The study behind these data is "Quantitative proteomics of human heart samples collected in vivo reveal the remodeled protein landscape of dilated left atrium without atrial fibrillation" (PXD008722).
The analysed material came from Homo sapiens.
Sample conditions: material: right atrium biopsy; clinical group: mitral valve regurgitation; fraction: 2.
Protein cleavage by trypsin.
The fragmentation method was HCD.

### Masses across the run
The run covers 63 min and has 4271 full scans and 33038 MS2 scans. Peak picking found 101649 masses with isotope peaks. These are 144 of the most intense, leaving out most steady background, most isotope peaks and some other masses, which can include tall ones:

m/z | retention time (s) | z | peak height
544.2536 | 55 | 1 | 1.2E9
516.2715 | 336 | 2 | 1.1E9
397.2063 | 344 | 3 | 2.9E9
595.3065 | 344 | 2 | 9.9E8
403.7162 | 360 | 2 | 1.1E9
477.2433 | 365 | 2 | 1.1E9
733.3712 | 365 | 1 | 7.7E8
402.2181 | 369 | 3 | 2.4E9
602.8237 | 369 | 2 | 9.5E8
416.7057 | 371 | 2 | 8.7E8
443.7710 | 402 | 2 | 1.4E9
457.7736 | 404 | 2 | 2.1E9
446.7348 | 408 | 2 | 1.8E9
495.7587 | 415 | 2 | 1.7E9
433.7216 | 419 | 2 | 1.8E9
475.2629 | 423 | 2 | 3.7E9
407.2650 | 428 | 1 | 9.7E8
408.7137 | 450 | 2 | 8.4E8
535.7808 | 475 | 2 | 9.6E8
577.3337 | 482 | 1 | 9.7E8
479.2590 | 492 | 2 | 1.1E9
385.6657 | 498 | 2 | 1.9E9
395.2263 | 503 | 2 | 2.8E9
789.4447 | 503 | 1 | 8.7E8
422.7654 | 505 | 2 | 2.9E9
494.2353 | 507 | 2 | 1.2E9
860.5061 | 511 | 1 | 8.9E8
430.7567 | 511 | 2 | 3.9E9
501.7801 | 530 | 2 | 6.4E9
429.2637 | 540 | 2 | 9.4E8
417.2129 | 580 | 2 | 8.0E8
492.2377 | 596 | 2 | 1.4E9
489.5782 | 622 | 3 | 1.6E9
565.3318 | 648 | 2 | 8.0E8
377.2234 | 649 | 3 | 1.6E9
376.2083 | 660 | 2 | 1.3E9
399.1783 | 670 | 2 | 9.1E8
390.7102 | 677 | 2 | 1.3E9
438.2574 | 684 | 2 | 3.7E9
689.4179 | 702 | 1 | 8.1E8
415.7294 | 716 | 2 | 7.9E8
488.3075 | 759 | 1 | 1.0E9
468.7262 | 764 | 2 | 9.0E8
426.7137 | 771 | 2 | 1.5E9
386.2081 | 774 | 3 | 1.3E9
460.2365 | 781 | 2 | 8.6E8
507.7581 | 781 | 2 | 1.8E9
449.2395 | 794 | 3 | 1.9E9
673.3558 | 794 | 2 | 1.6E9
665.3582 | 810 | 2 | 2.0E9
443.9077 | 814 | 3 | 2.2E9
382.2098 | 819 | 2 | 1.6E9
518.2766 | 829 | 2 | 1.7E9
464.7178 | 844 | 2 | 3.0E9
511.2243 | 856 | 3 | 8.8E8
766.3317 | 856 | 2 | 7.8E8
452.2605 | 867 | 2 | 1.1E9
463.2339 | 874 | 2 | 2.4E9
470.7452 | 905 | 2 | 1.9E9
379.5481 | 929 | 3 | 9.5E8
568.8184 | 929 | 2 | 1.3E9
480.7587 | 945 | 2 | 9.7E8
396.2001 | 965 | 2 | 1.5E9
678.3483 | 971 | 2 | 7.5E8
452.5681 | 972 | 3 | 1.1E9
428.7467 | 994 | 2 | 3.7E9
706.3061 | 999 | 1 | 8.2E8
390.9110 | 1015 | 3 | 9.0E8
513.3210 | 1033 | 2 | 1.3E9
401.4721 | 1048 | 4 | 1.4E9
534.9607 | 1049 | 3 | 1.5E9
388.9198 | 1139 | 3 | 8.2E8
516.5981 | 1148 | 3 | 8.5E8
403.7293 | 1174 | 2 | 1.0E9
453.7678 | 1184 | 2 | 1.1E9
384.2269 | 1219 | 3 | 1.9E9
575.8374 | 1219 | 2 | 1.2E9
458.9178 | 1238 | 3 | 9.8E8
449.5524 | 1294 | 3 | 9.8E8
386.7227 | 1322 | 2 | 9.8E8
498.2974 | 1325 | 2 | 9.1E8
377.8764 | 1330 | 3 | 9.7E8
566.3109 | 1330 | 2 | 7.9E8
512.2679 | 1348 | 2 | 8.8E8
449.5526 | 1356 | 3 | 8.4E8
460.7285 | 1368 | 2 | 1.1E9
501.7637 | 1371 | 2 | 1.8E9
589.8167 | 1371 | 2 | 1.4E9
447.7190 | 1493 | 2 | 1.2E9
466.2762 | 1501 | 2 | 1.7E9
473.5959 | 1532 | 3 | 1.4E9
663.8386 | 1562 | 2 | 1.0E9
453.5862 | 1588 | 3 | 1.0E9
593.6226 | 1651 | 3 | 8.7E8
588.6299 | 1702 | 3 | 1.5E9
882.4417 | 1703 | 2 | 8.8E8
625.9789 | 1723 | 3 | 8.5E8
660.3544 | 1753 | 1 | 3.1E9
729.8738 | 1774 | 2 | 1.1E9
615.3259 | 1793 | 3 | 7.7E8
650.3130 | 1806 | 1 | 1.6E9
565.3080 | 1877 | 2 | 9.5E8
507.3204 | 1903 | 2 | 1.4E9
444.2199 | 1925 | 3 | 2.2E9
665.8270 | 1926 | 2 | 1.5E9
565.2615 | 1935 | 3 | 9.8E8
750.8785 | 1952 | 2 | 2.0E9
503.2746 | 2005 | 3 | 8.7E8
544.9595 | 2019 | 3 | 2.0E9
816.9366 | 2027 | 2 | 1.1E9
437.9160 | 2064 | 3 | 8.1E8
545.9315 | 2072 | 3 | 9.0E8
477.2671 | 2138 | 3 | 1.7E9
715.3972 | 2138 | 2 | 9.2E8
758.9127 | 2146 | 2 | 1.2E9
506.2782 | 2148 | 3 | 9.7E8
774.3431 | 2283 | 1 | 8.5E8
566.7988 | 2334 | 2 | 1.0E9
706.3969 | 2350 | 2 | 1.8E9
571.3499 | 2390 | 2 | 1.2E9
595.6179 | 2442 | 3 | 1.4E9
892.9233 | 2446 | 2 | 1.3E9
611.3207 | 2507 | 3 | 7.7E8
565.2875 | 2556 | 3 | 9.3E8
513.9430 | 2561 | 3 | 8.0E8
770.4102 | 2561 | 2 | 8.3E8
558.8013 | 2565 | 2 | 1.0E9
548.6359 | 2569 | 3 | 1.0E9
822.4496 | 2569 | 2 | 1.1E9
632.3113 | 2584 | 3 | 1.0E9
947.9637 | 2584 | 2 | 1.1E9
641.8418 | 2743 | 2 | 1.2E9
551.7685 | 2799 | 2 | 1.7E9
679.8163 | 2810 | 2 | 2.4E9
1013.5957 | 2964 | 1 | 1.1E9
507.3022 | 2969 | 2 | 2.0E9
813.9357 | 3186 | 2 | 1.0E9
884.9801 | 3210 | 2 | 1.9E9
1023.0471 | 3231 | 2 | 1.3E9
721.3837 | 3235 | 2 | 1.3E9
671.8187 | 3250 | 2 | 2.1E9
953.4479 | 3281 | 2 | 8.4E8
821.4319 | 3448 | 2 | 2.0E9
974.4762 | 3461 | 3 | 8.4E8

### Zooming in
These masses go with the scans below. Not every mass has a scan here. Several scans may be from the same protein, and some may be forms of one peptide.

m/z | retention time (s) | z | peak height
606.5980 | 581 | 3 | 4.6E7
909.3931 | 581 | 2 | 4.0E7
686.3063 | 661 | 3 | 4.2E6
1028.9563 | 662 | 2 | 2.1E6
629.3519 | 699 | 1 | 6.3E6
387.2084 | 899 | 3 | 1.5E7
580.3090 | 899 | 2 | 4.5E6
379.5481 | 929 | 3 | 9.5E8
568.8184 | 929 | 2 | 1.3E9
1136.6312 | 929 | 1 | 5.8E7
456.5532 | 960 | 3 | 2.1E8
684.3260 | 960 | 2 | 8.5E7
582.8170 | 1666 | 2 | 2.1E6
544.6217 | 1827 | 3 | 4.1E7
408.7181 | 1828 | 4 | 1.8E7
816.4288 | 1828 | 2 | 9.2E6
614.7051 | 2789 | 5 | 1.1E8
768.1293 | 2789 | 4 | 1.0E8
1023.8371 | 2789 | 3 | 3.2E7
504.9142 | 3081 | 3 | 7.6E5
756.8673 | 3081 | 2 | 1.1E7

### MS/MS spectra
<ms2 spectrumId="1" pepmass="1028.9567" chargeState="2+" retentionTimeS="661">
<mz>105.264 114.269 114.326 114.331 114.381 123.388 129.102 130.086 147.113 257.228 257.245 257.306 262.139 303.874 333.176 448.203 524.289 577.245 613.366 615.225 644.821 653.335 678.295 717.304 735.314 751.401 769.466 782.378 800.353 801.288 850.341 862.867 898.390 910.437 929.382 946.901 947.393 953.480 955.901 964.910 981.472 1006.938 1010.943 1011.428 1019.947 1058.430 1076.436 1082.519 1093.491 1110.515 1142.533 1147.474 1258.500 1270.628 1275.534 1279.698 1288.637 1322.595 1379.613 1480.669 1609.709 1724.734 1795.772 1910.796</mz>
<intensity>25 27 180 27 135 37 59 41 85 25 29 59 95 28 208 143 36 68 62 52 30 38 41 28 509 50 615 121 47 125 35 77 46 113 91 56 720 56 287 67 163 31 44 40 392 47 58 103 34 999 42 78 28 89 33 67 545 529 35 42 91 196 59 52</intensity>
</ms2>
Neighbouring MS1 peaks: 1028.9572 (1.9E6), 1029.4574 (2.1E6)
Suggested sequence: [Gln->pyro-Glu]-QKQREEQAEPDGTEDADK
Probability correct: 0.99
What each peak is: y1-H2O+ at 129.102, y1-NH3+ at 130.086, y1+ at 147.113, y2+ at 262.139, y3+ at 333.176, y4+ at 448.203, b4+ at 524.289, y5+ at 577.245, int(PDGTED) at 615.225, b5+ at 653.335, y6+ at 678.295, y7-H2O+ at 717.304, y7+ at 735.314, b6+ at 782.378, y8+ at 850.341, b15++ at 862.867, b16++ at 898.390, b7+ at 910.437, y9-H2O+ at 929.382, b17-H2O++ at 946.901, y9+ at 947.393, a8+ at 953.480, b17++ at 955.901, b8+ at 981.472, parent-H2O++ at 1019.947, y10-H2O+ at 1058.430, y10+ at 1076.436, a9+ at 1082.519, b9-NH3+ at 1093.491, b9+ at 1110.515, y11+ at 1147.474, y12-NH3+ at 1258.500, y12+ at 1275.534, b11+ at 1322.595, b12+ at 1379.613, b13+ at 1480.669, b14+ at 1609.709, b15+ at 1724.734, b16+ at 1795.772, b17+ at 1910.796

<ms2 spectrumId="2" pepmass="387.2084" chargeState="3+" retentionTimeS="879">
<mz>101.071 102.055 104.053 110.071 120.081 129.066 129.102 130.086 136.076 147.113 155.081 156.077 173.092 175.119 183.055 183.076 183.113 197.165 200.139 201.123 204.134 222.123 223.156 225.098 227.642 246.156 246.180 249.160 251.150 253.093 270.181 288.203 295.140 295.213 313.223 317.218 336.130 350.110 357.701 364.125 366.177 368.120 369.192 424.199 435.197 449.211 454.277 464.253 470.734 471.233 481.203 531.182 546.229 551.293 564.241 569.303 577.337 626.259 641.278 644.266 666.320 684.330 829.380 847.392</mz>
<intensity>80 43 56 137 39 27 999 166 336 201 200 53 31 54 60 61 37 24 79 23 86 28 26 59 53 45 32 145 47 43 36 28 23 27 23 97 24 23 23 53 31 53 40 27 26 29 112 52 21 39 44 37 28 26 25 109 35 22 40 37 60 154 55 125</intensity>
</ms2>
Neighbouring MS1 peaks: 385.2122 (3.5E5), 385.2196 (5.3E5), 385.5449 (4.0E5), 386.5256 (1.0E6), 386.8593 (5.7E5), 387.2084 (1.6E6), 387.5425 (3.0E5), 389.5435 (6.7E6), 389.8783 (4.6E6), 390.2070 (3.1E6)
Suggested sequence: AKLYDN[Deamidated]HLGK
Probability correct: 0.99
What each peak is: imm H at 110.071, y1-H2O+ at 129.102, y1-NH3+ at 130.086, imm Y at 136.076, y1+ at 147.113, b2-NH3+ at 183.113, b2+ at 200.139, y2+ at 204.134, y4++ at 227.642, b3-H2O+ at 295.213, b3+ at 313.223, y3+ at 317.218, int(N[Deamidated]HL) at 366.177, int(DN[Deamidated]H) at 368.120, y7++ at 424.199, y4+ at 454.277, int(DN[Deamidated]HL) at 481.203, int(YDN[Deamidated]H) at 531.182, y5+ at 569.303, y6-H2O+ at 666.320, y6+ at 684.330, y7-H2O+ at 829.380, y7+ at 847.392

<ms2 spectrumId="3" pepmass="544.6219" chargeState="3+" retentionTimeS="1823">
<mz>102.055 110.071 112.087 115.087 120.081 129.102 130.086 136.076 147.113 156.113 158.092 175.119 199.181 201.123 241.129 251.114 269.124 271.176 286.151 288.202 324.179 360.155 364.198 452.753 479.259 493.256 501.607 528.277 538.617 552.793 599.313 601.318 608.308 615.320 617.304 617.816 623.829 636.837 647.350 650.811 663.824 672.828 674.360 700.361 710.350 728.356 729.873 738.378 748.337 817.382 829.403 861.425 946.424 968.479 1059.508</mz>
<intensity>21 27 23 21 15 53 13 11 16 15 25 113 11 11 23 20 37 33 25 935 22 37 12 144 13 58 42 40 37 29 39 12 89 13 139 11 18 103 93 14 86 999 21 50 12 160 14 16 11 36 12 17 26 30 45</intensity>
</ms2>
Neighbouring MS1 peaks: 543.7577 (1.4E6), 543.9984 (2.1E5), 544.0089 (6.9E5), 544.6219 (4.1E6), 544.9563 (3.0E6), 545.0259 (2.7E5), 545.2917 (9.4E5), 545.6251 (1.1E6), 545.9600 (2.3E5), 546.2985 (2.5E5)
Suggested sequence: ERLEAQ[Deamidated]TRPFDIR
Probability correct: 0.99
What each peak is: a1+ at 102.055, imm R-NH3 at 112.087, imm F at 120.081, y1-NH3+ at 158.092, y1+ at 175.119, b2-NH3+ at 269.124, y2-NH3+ at 271.176, b2+ at 286.151, y2+ at 288.202, y5++ at 324.179, int(PFD) at 360.155, y7++ at 452.753, b8++ at 493.256, y12+++ at 501.607, b4+ at 528.277, parent-H2O+++ at 538.617, y9++ at 552.793, b5+ at 599.313, y10-H2O++ at 608.308, b10++ at 615.320, y5+ at 647.350, b11-H2O++ at 663.824, b11++ at 672.828, a6+ at 700.361, b6-H2O+ at 710.350, b6+ at 728.356, b7+ at 829.403, b8-NH3+ at 968.479

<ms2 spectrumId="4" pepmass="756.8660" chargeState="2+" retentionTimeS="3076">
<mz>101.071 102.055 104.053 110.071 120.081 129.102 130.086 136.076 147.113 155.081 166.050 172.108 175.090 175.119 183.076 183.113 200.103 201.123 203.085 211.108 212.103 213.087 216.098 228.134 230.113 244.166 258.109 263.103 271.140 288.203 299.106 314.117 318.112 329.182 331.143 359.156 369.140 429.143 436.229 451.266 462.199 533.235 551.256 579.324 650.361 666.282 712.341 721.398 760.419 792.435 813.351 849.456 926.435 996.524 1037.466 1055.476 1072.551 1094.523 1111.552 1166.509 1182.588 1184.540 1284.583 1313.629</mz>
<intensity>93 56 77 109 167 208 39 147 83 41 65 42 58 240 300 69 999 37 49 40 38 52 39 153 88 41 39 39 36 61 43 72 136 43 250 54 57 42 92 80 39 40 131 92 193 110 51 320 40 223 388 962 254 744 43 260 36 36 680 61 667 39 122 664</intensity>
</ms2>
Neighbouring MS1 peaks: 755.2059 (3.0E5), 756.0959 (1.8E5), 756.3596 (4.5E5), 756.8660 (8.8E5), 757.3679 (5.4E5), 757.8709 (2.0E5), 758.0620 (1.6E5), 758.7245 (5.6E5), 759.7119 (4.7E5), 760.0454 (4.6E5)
Suggested sequence: AQMADFGAAAQYLR
Probability correct: 0.99
What each peak is: imm Q at 101.071, imm M at 104.053, imm F at 120.081, imm Y at 136.076, a2+ at 172.108, int(MA-CO) at 175.090, y1+ at 175.119, b2-NH3+ at 183.076, b2+ at 200.103, int(MA) at 203.085, int(DF) at 263.103, int(AAQ) at 271.140, y2+ at 288.203, b3-NH3+ at 314.117, int(MAD) at 318.112, b3+ at 331.143, y3+ at 451.266, y4+ at 579.324, y5+ at 650.361, y13-H2O++ at 712.341, y6+ at 721.398, y7+ at 792.435, y8+ at 849.456, y9+ at 996.524, y10-NH3+ at 1094.523, y10+ at 1111.552, y11+ at 1182.588, y12+ at 1313.629

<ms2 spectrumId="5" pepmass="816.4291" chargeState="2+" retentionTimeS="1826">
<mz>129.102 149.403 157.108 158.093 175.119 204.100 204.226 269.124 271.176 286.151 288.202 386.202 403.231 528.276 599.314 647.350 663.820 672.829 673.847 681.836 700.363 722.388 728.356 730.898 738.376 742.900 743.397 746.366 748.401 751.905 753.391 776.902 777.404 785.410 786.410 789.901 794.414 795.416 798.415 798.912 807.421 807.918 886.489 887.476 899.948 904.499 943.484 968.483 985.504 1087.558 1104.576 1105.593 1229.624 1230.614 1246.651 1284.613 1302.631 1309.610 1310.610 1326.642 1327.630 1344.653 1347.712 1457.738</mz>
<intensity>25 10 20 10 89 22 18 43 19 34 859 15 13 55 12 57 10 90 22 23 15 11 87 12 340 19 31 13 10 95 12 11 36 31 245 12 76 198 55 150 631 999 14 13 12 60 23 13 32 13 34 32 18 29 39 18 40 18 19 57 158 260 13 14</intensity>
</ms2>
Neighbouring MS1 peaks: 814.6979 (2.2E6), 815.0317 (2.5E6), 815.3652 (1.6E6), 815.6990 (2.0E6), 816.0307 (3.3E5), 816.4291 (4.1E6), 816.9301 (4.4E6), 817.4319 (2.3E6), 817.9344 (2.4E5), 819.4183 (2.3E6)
Same neutral mass as scan 3, at another charge and at about the same time. Recurring here: scan 3's b2+, b4+, b5+, b6+, b11++, y1+, y2+ and y5+.
Suggested sequence: ERLEAQ[Deamidated]TRPFDIR
Probability correct: 0.99
What each peak is: y1-H2O+ at 157.108, y1-NH3+ at 158.093, y1+ at 175.119, b2-NH3+ at 269.124, y2-NH3+ at 271.176, b2+ at 286.151, y2+ at 288.202, y3-NH3+ at 386.202, y3+ at 403.231, b4+ at 528.276, b5+ at 599.314, y5+ at 647.350, b11-H2O++ at 663.820, b11++ at 672.829, a6+ at 700.363, b6+ at 728.356, y12-H2O++ at 742.900, y12-NH3++ at 743.397, y12++ at 751.905, parent-H2O++ at 807.421, parent-NH3++ at 807.918, y7-H2O+ at 886.489, y7-NH3+ at 887.476, y7+ at 904.499, b8-NH3+ at 968.483, b8+ at 985.504, y9-NH3+ at 1087.558, y9+ at 1104.576, b10+ at 1229.624, b11-H2O+ at 1326.642, b11-NH3+ at 1327.630, b11+ at 1344.653, b12+ at 1457.738

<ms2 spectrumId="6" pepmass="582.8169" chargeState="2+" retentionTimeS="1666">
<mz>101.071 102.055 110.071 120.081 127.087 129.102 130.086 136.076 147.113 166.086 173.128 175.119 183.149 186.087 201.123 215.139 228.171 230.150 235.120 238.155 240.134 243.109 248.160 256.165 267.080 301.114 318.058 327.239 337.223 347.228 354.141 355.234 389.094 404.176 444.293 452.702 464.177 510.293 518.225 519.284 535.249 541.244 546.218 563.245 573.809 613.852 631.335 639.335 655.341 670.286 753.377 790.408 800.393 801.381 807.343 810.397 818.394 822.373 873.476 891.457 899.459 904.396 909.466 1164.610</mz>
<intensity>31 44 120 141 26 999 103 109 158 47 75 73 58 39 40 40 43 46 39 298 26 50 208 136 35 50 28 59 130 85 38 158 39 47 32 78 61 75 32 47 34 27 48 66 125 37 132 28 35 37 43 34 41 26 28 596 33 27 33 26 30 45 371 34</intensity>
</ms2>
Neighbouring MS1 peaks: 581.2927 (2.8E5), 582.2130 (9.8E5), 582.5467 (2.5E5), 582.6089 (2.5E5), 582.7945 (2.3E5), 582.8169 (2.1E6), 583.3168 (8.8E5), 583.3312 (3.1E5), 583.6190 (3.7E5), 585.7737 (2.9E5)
Suggested sequence: [Formyl]-VKVGNEYVTK
Probability correct: 0.85
Other candidates: another sequence or form (prob. 0.15)
What each peak is: imm E at 102.055, y1-H2O+ at 129.102, y1-NH3+ at 130.086, imm Y at 136.076, y1+ at 147.113, int(VT-CO) at 173.128, int(VT) at 201.123, a2+ at 228.171, y2-H2O+ at 230.150, b2-H2O+ at 238.155, y2+ at 248.160, b2+ at 256.165, int(GNE) at 301.114, a3+ at 327.239, b3-H2O+ at 337.223, y3+ at 347.228, b3+ at 355.234, int(GNEY) at 464.177, y4+ at 510.293, y9++ at 519.284, parent-H2O++ at 573.809, y5+ at 639.335, b6+ at 655.341, y6+ at 753.377, b7-H2O+ at 800.393, b7-NH3+ at 801.381, y7+ at 810.397, y8-H2O+ at 891.457, b8-H2O+ at 899.459, y8+ at 909.466

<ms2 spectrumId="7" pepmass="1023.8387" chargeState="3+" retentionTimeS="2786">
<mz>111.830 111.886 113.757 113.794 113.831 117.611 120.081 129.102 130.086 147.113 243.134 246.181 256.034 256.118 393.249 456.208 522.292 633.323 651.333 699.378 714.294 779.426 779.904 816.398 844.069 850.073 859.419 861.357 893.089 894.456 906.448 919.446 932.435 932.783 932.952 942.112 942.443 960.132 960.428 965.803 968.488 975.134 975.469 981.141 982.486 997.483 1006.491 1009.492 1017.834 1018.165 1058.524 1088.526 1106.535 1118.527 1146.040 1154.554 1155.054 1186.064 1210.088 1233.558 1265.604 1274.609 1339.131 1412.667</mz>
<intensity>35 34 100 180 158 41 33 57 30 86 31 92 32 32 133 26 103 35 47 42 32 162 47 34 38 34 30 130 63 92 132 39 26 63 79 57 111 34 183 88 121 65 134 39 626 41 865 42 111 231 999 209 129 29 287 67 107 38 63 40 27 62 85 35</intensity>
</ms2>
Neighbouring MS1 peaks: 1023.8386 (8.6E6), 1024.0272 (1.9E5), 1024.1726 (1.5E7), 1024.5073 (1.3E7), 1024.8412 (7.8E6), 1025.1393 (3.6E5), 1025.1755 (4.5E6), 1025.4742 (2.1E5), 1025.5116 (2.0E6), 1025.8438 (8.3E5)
Suggested sequence: LEAQTRPFDIRTEC[Carbamidomethyl]FVPDDKEEFVK
Probability correct: 0.99
What each peak is: imm F at 120.081, y1-H2O+ at 129.102, y1-NH3+ at 130.086, y1+ at 147.113, b2+ at 243.134, y2+ at 246.181, y3+ at 393.249, int(PDDK) at 456.208, y4+ at 522.292, y5-H2O+ at 633.323, y5+ at 651.333, b6+ at 699.378, int(PDDKEE) at 714.294, y6+ at 779.426, b14++ at 859.419, y7+ at 894.456, y22+++ at 919.446, b15++ at 932.952, b16++ at 982.486, y16-H2O++ at 997.483, y16++ at 1006.491, y8+ at 1009.492, parent-H2O+++ at 1017.834, parent-NH3+++ at 1018.165, b9+ at 1058.524, b18++ at 1088.526, y9+ at 1106.535, b19++ at 1146.040, y19++ at 1186.064, b20++ at 1210.088, b21-H2O++ at 1265.604, b21++ at 1274.609, b22++ at 1339.131, b23++ at 1412.667

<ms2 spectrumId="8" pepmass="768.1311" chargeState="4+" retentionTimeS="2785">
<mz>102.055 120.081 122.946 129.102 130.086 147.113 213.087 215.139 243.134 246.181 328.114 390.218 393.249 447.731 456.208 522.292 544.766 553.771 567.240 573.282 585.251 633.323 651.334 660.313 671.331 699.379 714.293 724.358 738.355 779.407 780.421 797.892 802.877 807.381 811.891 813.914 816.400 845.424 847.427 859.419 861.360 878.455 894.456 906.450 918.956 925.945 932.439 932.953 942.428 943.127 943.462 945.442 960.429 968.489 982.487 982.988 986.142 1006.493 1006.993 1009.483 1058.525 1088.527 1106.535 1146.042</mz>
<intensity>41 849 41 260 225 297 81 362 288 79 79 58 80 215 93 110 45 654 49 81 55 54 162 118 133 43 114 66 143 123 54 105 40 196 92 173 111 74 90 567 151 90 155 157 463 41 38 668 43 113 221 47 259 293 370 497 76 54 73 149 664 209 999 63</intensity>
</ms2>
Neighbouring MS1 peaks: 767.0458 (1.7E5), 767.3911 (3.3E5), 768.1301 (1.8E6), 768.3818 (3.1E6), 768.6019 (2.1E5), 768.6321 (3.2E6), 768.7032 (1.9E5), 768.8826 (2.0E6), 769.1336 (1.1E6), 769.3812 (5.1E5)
Same neutral mass as scan 7, in a different charge state and at about the same time. The peaks in common include that scan's y2+, y3+, y4+, y5+, y7+, y8+, y9+ and y16++.
Suggested sequence: LEAQTRPFDIRTEC[Carbamidomethyl]FVPDDKEEFVK
Probability correct: 0.99
What each peak is: imm E at 102.055, imm F at 120.081, y1-H2O+ at 129.102, y1-NH3+ at 130.086, y1+ at 147.113, int(PD) at 213.087, a2+ at 215.139, b2+ at 243.134, y2+ at 246.181, int(PDD) at 328.114, y6++ at 390.218, y3+ at 393.249, y7++ at 447.731, int(PDDK) at 456.208, y4+ at 522.292, y9-H2O++ at 544.766, y9++ at 553.771, b14+++ at 573.282, int(PDDKE) at 585.251, y5-H2O+ at 633.323, y5+ at 651.334, y16+++ at 671.331, b6+ at 699.379, int(PDDKEE) at 714.293, b13++ at 779.407, b14++ at 859.419, y7+ at 894.456, b15++ at 932.953, y23+++ at 943.127, y23+++ isotope at 943.462, b16++ at 982.487, b16++ isotope at 982.988, y24+++ at 986.142, y16++ at 1006.493, y16++ isotope at 1006.993, y8+ at 1009.483, b9+ at 1058.525, b18++ at 1088.527, y9+ at 1106.535, b19++ at 1146.042

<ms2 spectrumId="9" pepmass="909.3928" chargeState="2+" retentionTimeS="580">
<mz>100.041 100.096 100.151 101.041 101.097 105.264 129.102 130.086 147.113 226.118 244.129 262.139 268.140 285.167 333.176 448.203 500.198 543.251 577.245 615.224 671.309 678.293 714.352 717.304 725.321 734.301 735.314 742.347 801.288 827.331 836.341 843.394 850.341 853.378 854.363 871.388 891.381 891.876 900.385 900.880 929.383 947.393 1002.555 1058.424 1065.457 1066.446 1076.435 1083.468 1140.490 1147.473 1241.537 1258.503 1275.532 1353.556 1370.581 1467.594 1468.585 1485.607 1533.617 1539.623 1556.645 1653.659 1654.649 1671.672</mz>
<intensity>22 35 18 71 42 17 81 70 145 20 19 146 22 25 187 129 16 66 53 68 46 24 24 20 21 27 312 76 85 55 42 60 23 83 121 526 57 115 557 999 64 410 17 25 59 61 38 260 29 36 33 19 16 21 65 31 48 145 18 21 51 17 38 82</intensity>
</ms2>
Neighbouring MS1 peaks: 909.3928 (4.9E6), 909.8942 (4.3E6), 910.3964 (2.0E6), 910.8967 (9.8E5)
Relative to scan 1, this peptide measures about 239.13 Da lighter. The peaks in common include that scan's y5+, y6+, y7+, y8+, y9+, y10+, y11+ and y12+. Moved by the same mass: that scan's b4+ to 285.167 (b2+ here), b6+ to 543.251 (b4+ here), b7+ to 671.309 (b5+ here), b8+ to 742.347 (b6+ here), b9+ to 871.388 (b7+ here).
Suggested sequence: QREEQAEPDGTEDADK
Probability correct: 0.99
What each peak is: y1-H2O+ at 129.102, y1-NH3+ at 130.086, y1+ at 147.113, y2-H2O+ at 244.129, y2+ at 262.139, b2-NH3+ at 268.140, b2+ at 285.167, y3+ at 333.176, y4+ at 448.203, int(PDGTE) at 500.198, b4+ at 543.251, y5+ at 577.245, int(PDGTED) at 615.224, b5+ at 671.309, y6+ at 678.293, a6+ at 714.352, y7-H2O+ at 717.304, b6-NH3+ at 725.321, b13-H2O++ at 734.301, y7+ at 735.314, b6+ at 742.347, b15-H2O++ at 827.331, b15++ at 836.341, a7+ at 843.394, y8+ at 850.341, b7-H2O+ at 853.378, b7-NH3+ at 854.363, b7+ at 871.388, parent-H2O++ at 900.385, parent-NH3++ at 900.880, y9-H2O+ at 929.383, y9+ at 947.393, y10-H2O+ at 1058.424, b9-H2O+ at 1065.457, b9-NH3+ at 1066.446, y10+ at 1076.435, b9+ at 1083.468, b10+ at 1140.490, y11+ at 1147.473, b11+ at 1241.537, y12-NH3+ at 1258.503, y12+ at 1275.532, b12-NH3+ at 1353.556, b12+ at 1370.581, b13-H2O+ at 1467.594, b13-NH3+ at 1468.585, b13+ at 1485.607, y14+ at 1533.617, b14-NH3+ at 1539.623, b14+ at 1556.645, b15-H2O+ at 1653.659, b15-NH3+ at 1654.649, b15+ at 1671.672

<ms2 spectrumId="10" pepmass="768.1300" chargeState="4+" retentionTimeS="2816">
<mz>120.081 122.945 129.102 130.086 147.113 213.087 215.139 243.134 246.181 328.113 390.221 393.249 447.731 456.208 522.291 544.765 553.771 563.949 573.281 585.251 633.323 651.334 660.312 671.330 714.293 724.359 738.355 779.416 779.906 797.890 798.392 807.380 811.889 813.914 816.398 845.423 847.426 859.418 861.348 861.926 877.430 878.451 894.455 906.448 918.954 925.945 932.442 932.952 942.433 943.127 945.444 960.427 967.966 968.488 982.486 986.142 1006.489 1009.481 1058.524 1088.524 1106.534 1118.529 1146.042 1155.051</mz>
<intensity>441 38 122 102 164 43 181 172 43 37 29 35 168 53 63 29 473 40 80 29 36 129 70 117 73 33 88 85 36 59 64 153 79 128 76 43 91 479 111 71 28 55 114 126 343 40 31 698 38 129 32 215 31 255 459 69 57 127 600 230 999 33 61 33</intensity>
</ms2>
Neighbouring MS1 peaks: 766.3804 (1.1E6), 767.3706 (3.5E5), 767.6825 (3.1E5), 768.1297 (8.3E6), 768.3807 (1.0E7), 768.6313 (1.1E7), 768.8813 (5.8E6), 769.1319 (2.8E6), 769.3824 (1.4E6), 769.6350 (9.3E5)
The same neutral mass as scan 7, at another charge and at about the same time. The peaks in common include scan 7's y2+, y3+, y4+, y5+, y7+, y8+, y9+ and y16++.
Suggested sequence: LEAQTRPFDIRTEC[Carbamidomethyl]FVPDDKEEFVK
Probability correct: 0.99
What each peak is: imm F at 120.081, y1-H2O+ at 129.102, y1-NH3+ at 130.086, y1+ at 147.113, int(PD) at 213.087, a2+ at 215.139, b2+ at 243.134, y2+ at 246.181, int(PDD) at 328.113, y6++ at 390.221, y3+ at 393.249, y7++ at 447.731, int(PDDK) at 456.208, y4+ at 522.291, y9-H2O++ at 544.765, y9++ at 553.771, b14+++ at 573.281, int(PDDKE) at 585.251, y5-H2O+ at 633.323, y5+ at 651.334, y16+++ at 671.330, int(PDDKEE) at 714.293, b14++ at 859.418, y7-NH3+ at 877.430, y7+ at 894.455, b15++ at 932.952, y23+++ at 943.127, b16++ at 982.486, y24+++ at 986.142, y16++ at 1006.489, y8+ at 1009.481, b9+ at 1058.524, b18++ at 1088.524, y9+ at 1106.534, b19++ at 1146.042

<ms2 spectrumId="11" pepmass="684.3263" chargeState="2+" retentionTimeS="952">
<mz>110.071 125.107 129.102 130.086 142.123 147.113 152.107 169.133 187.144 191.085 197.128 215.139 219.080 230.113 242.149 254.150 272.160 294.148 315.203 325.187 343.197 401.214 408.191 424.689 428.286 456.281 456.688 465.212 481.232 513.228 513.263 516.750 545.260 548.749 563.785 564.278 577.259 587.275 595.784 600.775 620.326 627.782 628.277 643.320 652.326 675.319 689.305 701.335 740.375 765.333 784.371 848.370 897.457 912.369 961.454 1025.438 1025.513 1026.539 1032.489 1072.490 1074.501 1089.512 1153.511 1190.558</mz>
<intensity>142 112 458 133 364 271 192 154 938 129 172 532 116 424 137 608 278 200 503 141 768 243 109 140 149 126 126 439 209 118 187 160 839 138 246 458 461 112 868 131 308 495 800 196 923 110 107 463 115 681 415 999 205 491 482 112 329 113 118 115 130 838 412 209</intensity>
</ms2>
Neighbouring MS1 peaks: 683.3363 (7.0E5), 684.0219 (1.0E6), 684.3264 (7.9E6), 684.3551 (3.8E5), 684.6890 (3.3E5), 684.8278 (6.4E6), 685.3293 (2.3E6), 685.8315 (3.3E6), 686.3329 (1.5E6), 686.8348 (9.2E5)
Suggested sequence: LTGAIM[Oxidation]HYGNM[Oxidation]K
Probability correct: 0.99
What each peak is: imm H at 110.071, y1-H2O+ at 129.102, y1-NH3+ at 130.086, y1+ at 147.113, a2+ at 187.144, b2-H2O+ at 197.128, b2+ at 215.139, int(TGA) at 230.113, int(GAI) at 242.149, b3-H2O+ at 254.150, b3+ at 272.160, y2+ at 294.148, a4+ at 315.203, b4-H2O+ at 325.187, b4+ at 343.197, y4-CH4SO+ at 401.214, y3+ at 408.191, y7-CH4SO++ at 424.689, a5+ at 428.286, b5+ at 456.281, y7++ at 456.688, y4+ at 465.212, y8-CH4SO++ at 481.232, y8++ at 513.228, y9-CH4SO++ at 516.750, y10-CH4SO++ at 545.260, y9++ at 548.749, y5-CH4SO+ at 564.278, y10++ at 577.259, y11-CH4SO++ at 595.784, y11++ at 627.782, y5+ at 628.277, parent-CH4SO++ at 652.326, parent-H2O++ at 675.319, y6-CH4SO+ at 701.335, b7+ at 740.375, y6+ at 765.333, y7-CH4SO+ at 848.370, y7+ at 912.369, y8-CH4SO+ at 961.454, y9-CH4SO+ at 1032.489, b10+ at 1074.501, y10-CH4SO+ at 1089.512, y10+ at 1153.511, y11-CH4SO+ at 1190.558

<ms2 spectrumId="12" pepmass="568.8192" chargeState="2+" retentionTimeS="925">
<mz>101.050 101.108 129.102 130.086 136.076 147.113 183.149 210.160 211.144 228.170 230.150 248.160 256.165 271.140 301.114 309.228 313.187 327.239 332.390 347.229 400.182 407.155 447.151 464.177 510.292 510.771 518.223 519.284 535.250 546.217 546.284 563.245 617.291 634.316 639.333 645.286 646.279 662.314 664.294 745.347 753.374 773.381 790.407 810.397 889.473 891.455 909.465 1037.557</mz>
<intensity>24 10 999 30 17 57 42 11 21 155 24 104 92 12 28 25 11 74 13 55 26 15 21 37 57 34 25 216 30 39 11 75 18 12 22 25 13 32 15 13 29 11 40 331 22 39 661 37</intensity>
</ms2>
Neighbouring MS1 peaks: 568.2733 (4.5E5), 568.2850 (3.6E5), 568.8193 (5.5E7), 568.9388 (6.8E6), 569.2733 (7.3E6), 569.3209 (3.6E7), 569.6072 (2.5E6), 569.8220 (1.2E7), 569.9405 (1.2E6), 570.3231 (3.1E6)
Relative to scan 6, the neutral mass is about 28.00 Da lighter. Shared peaks include that scan's y2+, y3+, y4+, y5+, y6+, y7+, y8+ and y9++. Moved by the same mass: scan 6's b2+ to 228.170, b3+ to 327.239.
Suggested sequence: VKVGNEYVTK
Probability correct: 0.99
What each peak is: imm K at 101.108, y1-H2O+ at 129.102, y1-NH3+ at 130.086, imm Y at 136.076, y1+ at 147.113, b2-H2O+ at 210.160, b2-NH3+ at 211.144, b2+ at 228.170, y2-H2O+ at 230.150, y2+ at 248.160, int(VGN) at 271.140, int(GNE) at 301.114, b3-H2O+ at 309.228, b3+ at 327.239, y3+ at 347.229, int(VGNE) at 400.182, int(NEY) at 407.155, int(GNEY) at 464.177, y4+ at 510.292, y9-NH3++ at 510.771, y9++ at 519.284, y5+ at 639.333, y6+ at 753.374, b7-NH3+ at 773.381, b7+ at 790.407, y7+ at 810.397, b8+ at 889.473, y8-H2O+ at 891.455, y8+ at 909.465, y9+ at 1037.557

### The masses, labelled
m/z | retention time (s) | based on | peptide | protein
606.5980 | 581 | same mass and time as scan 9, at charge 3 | QREEQAEPDGTEDADK | MYH6
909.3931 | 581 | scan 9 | QREEQAEPDGTEDADK | MYH6
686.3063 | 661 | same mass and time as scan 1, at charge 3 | [Gln->pyro-Glu]-QKQREEQAEPDGTEDADK | MYH6
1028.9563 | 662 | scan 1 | [Gln->pyro-Glu]-QKQREEQAEPDGTEDADK | MYH6
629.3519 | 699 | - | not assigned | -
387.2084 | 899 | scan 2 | AKLYDN[Deamidated]HLGK | MYH6
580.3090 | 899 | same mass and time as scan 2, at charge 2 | AKLYDN[Deamidated]HLGK | MYH6
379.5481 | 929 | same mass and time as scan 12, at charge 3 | VKVGNEYVTK | MYH6 (or a close relative)
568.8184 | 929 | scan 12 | VKVGNEYVTK | MYH6 (or a close relative)
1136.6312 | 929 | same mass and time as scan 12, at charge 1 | VKVGNEYVTK | MYH6 (or a close relative)
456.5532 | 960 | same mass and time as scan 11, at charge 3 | LTGAIM[Oxidation]HYGNM[Oxidation]K | MYH6
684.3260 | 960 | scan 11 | LTGAIM[Oxidation]HYGNM[Oxidation]K | MYH6
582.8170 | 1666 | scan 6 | [Formyl]-VKVGNEYVTK | MYH6 (or a close relative)
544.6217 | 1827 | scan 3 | ERLEAQ[Deamidated]TRPFDIR | MYH6
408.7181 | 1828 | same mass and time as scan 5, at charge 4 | ERLEAQ[Deamidated]TRPFDIR | MYH6
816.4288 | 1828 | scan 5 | ERLEAQ[Deamidated]TRPFDIR | MYH6
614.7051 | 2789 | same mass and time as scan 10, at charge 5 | LEAQTRPFDIRTEC[Carbamidomethyl]FVPDDKEEFVK | MYH6
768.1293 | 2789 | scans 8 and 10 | LEAQTRPFDIRTEC[Carbamidomethyl]FVPDDKEEFVK | MYH6
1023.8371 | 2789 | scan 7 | LEAQTRPFDIRTEC[Carbamidomethyl]FVPDDKEEFVK | MYH6
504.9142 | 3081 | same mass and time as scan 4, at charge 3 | AQMADFGAAAQYLR | MYH6
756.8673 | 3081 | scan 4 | AQMADFGAAAQYLR | MYH6

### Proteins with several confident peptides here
- Scans 1, 2, 3, 4, 5, 6, 7, 8, 9, 10, 11 and 12: 8 peptides of Myosin-6 (MYH6, P13533). These scans cover residues 4-17, 22-48, 353-364, 367-384, 405-414 and 551-560 of its 1939 residues. 1 of the peptides could also come from a close relative.